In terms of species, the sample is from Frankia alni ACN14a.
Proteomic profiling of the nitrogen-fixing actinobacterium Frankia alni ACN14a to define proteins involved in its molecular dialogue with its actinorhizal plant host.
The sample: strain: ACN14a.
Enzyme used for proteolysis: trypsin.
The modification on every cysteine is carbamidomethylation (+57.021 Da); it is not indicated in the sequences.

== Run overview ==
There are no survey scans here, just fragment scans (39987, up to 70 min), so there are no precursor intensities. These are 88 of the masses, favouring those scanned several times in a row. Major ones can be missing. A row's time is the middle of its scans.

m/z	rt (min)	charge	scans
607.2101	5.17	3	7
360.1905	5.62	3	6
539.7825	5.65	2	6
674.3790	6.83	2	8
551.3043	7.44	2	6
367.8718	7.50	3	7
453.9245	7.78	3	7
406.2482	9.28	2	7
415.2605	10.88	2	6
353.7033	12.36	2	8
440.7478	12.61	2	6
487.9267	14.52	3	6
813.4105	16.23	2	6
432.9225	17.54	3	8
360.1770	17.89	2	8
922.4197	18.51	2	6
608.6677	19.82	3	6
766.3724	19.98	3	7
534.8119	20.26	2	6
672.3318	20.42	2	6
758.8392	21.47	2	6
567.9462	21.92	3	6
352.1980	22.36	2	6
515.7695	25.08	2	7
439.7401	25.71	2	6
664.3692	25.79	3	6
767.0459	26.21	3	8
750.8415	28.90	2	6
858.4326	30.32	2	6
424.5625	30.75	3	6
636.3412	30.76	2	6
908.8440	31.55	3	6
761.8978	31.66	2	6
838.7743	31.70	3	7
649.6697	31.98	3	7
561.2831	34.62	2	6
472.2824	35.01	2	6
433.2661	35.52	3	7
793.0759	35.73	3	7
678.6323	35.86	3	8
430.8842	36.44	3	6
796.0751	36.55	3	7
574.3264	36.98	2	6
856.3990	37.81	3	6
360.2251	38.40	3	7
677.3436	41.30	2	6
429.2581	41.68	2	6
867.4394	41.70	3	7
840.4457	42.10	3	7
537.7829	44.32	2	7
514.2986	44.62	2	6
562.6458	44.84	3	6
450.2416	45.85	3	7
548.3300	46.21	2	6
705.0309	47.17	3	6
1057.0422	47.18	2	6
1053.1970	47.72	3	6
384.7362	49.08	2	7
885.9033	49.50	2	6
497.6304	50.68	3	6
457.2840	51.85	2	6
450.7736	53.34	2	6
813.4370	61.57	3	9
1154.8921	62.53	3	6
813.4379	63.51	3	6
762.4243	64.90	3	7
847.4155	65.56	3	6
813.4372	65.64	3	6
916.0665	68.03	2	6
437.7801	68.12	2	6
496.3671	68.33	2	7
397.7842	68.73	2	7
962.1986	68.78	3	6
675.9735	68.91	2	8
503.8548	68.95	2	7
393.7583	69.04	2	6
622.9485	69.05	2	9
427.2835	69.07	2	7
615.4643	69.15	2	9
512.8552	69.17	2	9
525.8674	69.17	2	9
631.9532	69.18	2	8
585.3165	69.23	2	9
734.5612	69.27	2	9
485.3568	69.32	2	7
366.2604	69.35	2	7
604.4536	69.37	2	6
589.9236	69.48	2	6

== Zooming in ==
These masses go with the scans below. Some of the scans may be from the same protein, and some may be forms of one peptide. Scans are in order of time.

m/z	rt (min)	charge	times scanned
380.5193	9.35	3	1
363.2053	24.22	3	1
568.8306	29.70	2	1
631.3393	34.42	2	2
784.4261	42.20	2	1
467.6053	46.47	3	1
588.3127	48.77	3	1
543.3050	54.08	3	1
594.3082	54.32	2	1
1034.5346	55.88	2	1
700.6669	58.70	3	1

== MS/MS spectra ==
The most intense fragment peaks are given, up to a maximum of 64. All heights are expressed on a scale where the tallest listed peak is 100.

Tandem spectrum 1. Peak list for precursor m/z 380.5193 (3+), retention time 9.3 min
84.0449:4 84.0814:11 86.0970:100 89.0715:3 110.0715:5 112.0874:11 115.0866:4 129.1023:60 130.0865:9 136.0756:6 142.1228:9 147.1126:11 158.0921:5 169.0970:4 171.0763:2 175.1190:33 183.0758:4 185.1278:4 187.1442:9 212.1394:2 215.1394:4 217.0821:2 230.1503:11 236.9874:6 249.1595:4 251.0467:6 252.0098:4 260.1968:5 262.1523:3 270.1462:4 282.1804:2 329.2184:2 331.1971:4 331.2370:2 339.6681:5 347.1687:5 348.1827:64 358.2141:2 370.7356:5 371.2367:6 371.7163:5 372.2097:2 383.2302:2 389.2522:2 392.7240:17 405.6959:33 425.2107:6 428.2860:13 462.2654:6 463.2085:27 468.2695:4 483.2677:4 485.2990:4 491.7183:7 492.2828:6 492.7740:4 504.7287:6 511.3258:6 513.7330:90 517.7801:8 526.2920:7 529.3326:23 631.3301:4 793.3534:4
Best candidate: ITDDNRYSR (99%)
Protein: Putative glutamate--cysteine ligase 2-1 (FRAAL1203, Q0RRF4)
Assignments: L/I immonium (86.0970) | y8++ (513.7330) | y5++ (348.1827) | y6++ (405.6959) | y1 (175.1190) | y7++ (463.2085) | R-NH3 immonium (112.0874) | a2 (187.1442) | y3 (425.2107) | Y immonium (136.0756) | y8-H2O++ (504.7287) | y5-NH3++ (339.6681) | y1-NH3 (158.0921) | y6-NH3 (793.3534) | b2 (215.1394) | y2 (262.1523) | TD internal (217.0821)

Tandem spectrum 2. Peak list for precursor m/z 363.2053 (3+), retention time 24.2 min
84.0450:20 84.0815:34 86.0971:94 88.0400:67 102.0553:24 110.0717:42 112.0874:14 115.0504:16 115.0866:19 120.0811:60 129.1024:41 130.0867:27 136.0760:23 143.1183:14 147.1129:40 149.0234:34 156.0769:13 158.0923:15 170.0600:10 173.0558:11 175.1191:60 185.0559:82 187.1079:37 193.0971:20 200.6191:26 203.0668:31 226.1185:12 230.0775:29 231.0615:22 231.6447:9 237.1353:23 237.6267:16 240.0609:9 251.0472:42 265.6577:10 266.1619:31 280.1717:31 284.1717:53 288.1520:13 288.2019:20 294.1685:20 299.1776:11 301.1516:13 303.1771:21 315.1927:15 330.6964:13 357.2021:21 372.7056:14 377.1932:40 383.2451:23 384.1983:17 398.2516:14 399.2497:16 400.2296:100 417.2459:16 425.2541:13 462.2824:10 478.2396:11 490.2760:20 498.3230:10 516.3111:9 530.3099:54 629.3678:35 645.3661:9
Best candidate: GYRLPTPQR (99%)
Protein: Putative glutamate--cysteine ligase 2-1 (FRAAL1203, Q0RRF4)
Assignments: y3 (400.2296) | L/I immonium (86.0971) | y1 (175.1191) | YRLP internal (530.3099) | b3 (377.1932) | y3++ (200.6191) | Y immonium (136.0760) | parent-H2O+++ (357.2021) | y2 (303.1771) | a2 (193.0971) | b5++ (294.1685) | Q-NH3 immonium (84.0450) | b4 (490.2760) | y1-NH3 (158.0923) | R-NH3 immonium (112.0874) | y7-H2O++ (425.2541) | a4 (462.2824)

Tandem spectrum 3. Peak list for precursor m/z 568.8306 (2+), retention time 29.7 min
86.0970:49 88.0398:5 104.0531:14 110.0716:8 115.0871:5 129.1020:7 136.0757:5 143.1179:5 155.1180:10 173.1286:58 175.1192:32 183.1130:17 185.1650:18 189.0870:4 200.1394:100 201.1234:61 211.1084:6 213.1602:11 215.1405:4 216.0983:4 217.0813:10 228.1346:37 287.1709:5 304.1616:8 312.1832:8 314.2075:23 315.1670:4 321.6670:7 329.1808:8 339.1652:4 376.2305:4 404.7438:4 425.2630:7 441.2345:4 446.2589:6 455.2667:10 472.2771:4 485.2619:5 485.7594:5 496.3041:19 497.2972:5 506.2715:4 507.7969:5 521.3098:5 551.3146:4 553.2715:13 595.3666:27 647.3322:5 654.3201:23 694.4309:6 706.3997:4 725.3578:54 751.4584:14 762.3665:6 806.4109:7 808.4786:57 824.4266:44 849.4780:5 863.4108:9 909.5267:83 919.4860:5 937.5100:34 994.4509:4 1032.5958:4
Best candidate: NLTGGVVALHR (99%)
Protein: Demethylmenaquinone methyltransferase (menG, Q0RRX2)
Assignments: a2 (200.1394) | y9 (909.5267) | y8 (808.4786) | L/I immonium (86.0970) | b2 (228.1346) | y1 (175.1192) | y5 (595.3666) | y4 (496.3041) | y7 (751.4584) | y9++ (455.2667) | H immonium (110.0716) | b3 (329.1808) | y3 (425.2630) | y6 (694.4309) | y9-H2O++ (446.2589) | b2-NH3 (211.1084) | y8++ (404.7438) | y7++ (376.2305) | TGG internal (216.0983) | LT internal (215.1405) | TGGV internal (315.1670)
Another precursor seems to contribute: TVIVATGSAYR, 2+, precursor 569.32. Ions: b2 (201.1234) | b3 (314.2075) | y5 (553.2715) | y6 (654.3201) | y7 (725.3578) | y8 (824.4266) | y9 (937.5100)

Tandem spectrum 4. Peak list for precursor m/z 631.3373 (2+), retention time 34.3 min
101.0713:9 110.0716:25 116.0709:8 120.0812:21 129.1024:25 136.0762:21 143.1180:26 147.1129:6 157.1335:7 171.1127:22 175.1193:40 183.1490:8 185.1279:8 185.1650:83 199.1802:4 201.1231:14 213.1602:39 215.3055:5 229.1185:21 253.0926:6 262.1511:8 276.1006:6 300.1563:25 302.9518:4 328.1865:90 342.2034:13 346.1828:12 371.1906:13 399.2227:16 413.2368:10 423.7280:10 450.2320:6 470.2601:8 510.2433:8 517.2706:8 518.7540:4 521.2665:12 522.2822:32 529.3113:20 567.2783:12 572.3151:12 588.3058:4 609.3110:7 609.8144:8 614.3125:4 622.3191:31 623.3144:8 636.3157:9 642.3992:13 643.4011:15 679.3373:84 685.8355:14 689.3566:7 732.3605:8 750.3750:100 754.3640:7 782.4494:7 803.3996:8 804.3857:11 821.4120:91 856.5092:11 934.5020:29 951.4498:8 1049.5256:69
Best candidate: VLDLAAGTATSSR (90%)
Protein: Demethylmenaquinone methyltransferase (menG, Q0RRX2)
Assignments: y8 (750.3750) | y9 (821.4120) | b3 (328.1865) | y7 (679.3373) | a2 (185.1650) | y11 (1049.5256) | y1 (175.1193) | b2 (213.1602) | y6 (622.3191) | y10 (934.5020) | DLA internal (300.1563) | LD internal (229.1185) | LD-CO internal (201.1231) | LDL internal (342.2034) | DLAA internal (371.1906) | y5 (521.2665) | y9-NH3 (804.3857) | LDLA internal (413.2368) | y9-H2O (803.3996) | LA internal (185.1279) | y8-H2O (732.3605) | y2 (262.1511) | LA-CO internal (157.1335) | y4 (450.2320)

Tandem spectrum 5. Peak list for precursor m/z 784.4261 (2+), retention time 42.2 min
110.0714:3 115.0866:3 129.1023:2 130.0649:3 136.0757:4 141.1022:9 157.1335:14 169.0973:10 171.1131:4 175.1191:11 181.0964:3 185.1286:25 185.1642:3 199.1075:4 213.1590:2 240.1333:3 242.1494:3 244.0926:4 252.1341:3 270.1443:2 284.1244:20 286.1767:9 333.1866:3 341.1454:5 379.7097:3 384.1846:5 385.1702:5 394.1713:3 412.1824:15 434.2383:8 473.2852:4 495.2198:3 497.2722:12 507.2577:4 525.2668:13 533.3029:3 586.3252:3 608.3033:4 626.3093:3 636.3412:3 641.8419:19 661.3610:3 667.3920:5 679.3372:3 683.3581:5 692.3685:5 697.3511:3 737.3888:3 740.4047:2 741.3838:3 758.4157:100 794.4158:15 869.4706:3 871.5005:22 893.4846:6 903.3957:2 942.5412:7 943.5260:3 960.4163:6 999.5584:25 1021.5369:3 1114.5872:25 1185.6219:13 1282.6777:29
Best candidate: ALTPADGALPQVTASR (99%)
Protein: D-alanine--D-alanine ligase (ddlA, Q0RDM2)
Assignments: y7 (758.4157) | y13 (1282.6777) | y11 (1114.5872) | y10 (999.5584) | b2 (185.1286) | y8 (871.5005) | PAD internal (284.1244) | y13++ (641.8419) | PADGA internal (412.1824) | a2 (157.1335) | PADGAL internal (525.2668) | y12 (1185.6219) | PQVTA internal (497.2722) | y1 (175.1191) | PA internal (169.0973) | PA-CO internal (141.1022) | b3 (286.1767) | y4 (434.2383) | y9 (942.5412) | y14++ (692.3685) | TPAD internal (385.1702) | PADG internal (341.1454) | y14-H2O++ (683.3581) | b7-H2O (608.3033) | ADG internal (244.0926) | TP internal (199.1075) | TP-CO internal (171.1131) | TPA-H2O internal (252.1341) | y3 (333.1866) | y5 (533.3029) | GAL internal (242.1494) | y7-NH3 (741.3838) | TP-H2O internal (181.0964) | b7 (626.3093) | y6 (661.3610) | b8-H2O (679.3372) | b8 (697.3511) | TPA internal (270.1443) | y7-H2O (740.4047)
Another precursor seems to contribute: WRADGTTDGLADAQVGTYGAVAR, 3+, precursor 784.38. Ions: y5 (473.2852) | y8 (794.4158) | y9 (893.4846) | b8 (903.3957) | b9 (960.4163) | y10 (1021.5369)

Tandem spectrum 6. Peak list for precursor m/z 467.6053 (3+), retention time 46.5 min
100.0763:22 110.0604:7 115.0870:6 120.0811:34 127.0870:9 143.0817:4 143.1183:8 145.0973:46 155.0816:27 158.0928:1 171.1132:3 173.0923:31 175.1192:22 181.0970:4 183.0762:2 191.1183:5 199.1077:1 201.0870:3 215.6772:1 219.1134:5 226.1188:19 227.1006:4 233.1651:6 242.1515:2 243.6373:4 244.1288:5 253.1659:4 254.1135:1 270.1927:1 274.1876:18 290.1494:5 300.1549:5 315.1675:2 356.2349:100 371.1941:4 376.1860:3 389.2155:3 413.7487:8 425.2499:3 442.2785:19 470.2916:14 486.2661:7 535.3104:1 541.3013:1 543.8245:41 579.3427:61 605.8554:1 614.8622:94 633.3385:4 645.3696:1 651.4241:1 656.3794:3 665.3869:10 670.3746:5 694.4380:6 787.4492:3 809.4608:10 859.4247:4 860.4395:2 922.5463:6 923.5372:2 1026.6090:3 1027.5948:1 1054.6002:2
Best candidate: ATAAFLDLRPGLR (99%)
Protein: Demethylmenaquinone methyltransferase (menG, Q0RRX2)
Assignments: y6++ (356.2349) | y11++ (614.8622) | y10++ (579.3427) | a2 (145.0973) | y9++ (543.8245) | F immonium (120.0811) | b2 (173.0923) | b2-H2O (155.0816) | y1 (175.1192) | y4 (442.2785) | b3-H2O (226.1188) | y8++ (470.2916) | y12++ (665.3869) | y7-NH3 (809.4608) | GL-CO internal (143.1183) | y7++ (413.7487) | AA-CO internal (115.0870) | y8-NH3 (922.5463) | y6-NH3 (694.4380) | b3 (244.1288) | AF internal (219.1134) | AF-CO internal (191.1183) | AAF internal (290.1494) | AA internal (143.0817) | FLD internal (376.1860) | y4-NH3 (425.2499) | y12-H2O++ (656.3794) | GL internal (171.1132) | b4 (315.1675) | y9-NH3++ (535.3104) | y1-NH3 (158.0928) | y11-H2O++ (605.8554) | y2-H2O (270.1927)

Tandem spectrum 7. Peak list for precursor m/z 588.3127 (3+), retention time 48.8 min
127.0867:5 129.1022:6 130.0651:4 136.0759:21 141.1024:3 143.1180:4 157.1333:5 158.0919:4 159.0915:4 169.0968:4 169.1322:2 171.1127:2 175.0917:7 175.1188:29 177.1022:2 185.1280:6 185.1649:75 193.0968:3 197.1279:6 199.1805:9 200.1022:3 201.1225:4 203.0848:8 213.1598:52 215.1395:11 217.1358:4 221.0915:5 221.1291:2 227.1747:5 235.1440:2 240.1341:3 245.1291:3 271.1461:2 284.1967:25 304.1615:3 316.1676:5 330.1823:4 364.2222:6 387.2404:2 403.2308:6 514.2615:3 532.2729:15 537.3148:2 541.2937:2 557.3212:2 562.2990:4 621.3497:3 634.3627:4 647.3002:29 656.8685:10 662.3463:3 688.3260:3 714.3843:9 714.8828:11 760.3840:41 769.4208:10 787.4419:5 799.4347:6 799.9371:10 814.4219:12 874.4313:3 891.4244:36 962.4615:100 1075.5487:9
Best candidate: YGLDAQILIDDRGGVR with an M+2 precursor (90%)
Protein: Putative glutamate--cysteine ligase 2-1 (FRAAL1203, Q0RRF4)
Assignments: y1 (175.1188) | Y immonium (136.0759) | y13++ iso1 (714.8828) | y15++ iso1 (799.9371) | y12++ (656.8685) | y13++ (714.3843) | y15++ (799.4347) | b2 (221.0915) | b3-H2O (316.1676) | y1-NH3 (158.0919) | y6++ (330.1823) | a2 (193.0968) | y11++ (621.3497) | y10++ (557.3212)

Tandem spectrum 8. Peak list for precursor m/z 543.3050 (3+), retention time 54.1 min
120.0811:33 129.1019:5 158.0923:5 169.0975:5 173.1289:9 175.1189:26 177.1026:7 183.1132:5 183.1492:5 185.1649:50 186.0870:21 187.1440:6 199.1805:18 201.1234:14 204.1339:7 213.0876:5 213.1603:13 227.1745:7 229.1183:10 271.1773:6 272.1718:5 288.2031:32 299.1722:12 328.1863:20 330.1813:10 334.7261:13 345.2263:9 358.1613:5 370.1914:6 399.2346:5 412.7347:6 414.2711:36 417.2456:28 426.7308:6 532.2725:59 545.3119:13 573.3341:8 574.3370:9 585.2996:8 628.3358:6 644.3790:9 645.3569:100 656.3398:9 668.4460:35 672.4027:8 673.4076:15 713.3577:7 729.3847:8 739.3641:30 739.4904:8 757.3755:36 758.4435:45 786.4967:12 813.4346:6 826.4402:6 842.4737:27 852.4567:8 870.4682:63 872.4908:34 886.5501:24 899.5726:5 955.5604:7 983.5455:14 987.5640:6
Best candidate: ELRGEATLILDELR (99%)
Protein: Putative glutamate--cysteine ligase 2-1 (FRAAL1203, Q0RRF4)
Assignments: y5 (645.3569) | b8 (870.4682) | y4 (532.2725) | y6 (758.4435) | y2 (288.2031) | y3 (417.2456) | a8 (842.4737) | y1 (175.1189) | LI-CO internal (199.1805) | LD-CO internal (201.1234) | b9 (983.5455) | LD internal (229.1183) | b6 (656.3398) | b8-H2O (852.4567) | b5 (585.2996) | LI internal (227.1745) | a9 (955.5604) | y2-NH3 (271.1773) | y5-NH3 (628.3358) | b8-H2O++ (426.7308) | b7-H2O++ (370.1914) | y1-NH3 (158.0923) | LDE internal (358.1613) | b3 (399.2346)
Another precursor seems to contribute: VIDLVMPIGK, 2+, precursor 542.83. Ions: y2 (204.1339) | b2 (213.1603) | b3 (328.1863) | y4 (414.2711) | y5 (545.3119) | y6 (644.3790) | y8 (872.4908)

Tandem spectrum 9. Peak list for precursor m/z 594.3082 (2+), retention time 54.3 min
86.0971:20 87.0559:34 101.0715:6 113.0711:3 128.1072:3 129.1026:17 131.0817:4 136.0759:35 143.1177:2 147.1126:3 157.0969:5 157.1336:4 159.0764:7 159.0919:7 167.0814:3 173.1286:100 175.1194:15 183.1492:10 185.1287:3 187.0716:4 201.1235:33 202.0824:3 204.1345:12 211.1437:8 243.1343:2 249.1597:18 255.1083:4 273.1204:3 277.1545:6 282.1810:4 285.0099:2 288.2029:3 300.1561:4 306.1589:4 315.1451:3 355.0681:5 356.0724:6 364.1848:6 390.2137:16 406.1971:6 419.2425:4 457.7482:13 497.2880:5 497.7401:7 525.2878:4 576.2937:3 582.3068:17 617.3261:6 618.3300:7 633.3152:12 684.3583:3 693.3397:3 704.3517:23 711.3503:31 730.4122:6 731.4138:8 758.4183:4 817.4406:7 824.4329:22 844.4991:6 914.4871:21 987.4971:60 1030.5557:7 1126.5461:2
Best candidate: TVYLEYLMR (99%)
Protein: Demethylmenaquinone methyltransferase (menG, Q0RRX2)
Assignments: a2 (173.1286) | y7 (987.4971) | Y immonium (136.0759) | b2 (201.1235) | y5 (711.3503) | y6 (824.4329) | L/I immonium (86.0971) | YL-CO internal (249.1597) | y4 (582.3068) | y1 (175.1194) | b3 (364.1848) | YL internal (277.1545) | YLE internal (406.1971) | y2 (306.1589) | y3 (419.2425) | y5-H2O (693.3397) | LE internal (243.1343)

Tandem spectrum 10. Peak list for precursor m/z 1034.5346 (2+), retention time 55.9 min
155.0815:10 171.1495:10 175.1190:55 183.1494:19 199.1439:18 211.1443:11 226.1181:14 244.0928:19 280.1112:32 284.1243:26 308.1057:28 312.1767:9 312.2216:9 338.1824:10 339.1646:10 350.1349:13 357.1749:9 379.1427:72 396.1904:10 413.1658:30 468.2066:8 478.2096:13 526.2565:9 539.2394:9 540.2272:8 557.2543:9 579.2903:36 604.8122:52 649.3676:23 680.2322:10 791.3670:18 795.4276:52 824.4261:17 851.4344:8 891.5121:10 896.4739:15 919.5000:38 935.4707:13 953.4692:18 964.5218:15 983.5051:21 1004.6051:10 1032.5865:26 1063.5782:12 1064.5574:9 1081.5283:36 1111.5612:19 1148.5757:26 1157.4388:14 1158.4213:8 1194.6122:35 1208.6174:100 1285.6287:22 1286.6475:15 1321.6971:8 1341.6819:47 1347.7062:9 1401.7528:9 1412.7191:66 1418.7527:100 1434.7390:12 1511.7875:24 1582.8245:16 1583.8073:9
Best candidate: VVLAGGDGLHLPFPDAAFDR with an M+1 precursor (90%)
Protein: Demethylmenaquinone methyltransferase (menG, Q0RRX2)
Assignments: y1 (175.1190) | b10 (919.5000) | y5 (579.2903) | y10 (1148.5757) | b11 (1032.5865) | y11 (1285.6287) | y7 (791.3670) | b2 (199.1439) | a2 (171.1495)

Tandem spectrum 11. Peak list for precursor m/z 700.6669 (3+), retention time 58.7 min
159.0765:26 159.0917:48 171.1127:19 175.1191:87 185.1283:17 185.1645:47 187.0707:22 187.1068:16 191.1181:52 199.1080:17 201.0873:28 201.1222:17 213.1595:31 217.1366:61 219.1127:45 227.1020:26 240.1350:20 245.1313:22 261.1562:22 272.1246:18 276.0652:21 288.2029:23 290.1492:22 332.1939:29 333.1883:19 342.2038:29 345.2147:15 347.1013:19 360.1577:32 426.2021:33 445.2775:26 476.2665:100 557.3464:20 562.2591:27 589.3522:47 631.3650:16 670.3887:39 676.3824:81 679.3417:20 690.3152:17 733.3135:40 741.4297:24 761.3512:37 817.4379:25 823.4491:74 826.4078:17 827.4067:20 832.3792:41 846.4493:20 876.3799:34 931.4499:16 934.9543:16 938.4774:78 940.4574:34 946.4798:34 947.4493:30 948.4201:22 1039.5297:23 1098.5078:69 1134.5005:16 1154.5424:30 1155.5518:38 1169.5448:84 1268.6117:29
Best candidate: AFAEAGADVVACDFSLGMLR (99%)
Protein: Demethylmenaquinone methyltransferase (menG, Q0RRX2)
Assignments: y4 (476.2665) | y1 (175.1191) | y10 (1169.5448) | y6 (676.3824) | y8 (938.4774) | y7 (823.4491) | y9 (1098.5078) | a2 (191.1181) | y5 (589.3522) | b2 (219.1127) | b9 (832.3792) | b8 (733.3135) | y11 (1268.6117) | AE internal (201.0873) | AD-CO internal (159.0765) | y2 (288.2029) | AD internal (187.0707) | b3 (290.1492) | CD internal (276.0652) | VA internal (171.1127) | ACD internal (347.1013) | AEA internal (272.1246) | SL internal (201.1222) | b10 (931.4499)
Another precursor seems to contribute: MLDVNFFDELR, 2+, precursor 699.84. Ions: b2 (245.1313) | b3 (360.1577) | y5 (679.3417) | y6 (826.4078) | y7 (940.4574) | y9 (1154.5424)

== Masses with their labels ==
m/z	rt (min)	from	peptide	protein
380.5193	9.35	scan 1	ITDDNRYSR	FRAAL1203
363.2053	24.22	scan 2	GYRLPTPQR	FRAAL1203
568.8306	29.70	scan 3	NLTGGVVALHR	menG
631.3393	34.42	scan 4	VLDLAAGTATSSR	menG
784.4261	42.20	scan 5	ALTPADGALPQVTASR	ddlA
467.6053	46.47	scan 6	ATAAFLDLRPGLR	menG
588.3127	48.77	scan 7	YGLDAQILIDDRGGVR with an M+2 precursor	FRAAL1203
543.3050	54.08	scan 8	ELRGEATLILDELR	FRAAL1203
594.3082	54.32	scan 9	TVYLEYLMR	menG
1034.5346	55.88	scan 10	VVLAGGDGLHLPFPDAAFDR with an M+1 precursor	menG
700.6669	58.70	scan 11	AFAEAGADVVACDFSLGMLR	menG

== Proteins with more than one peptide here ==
- Scans 1, 2, 7 and 8: 4 peptides of Putative glutamate--cysteine ligase 2-1 (FRAAL1203, Q0RRF4). These scans cover residues 28-41, 112-120, 273-281 and 294-309 of its 382 residues.
- Scans 3, 4, 6, 9, 10 and 11: 6 peptides of Demethylmenaquinone methyltransferase (menG, Q0RRX2). These scans cover residues 42-87, 157-176, 221-229 and 277-287 of its 292 residues.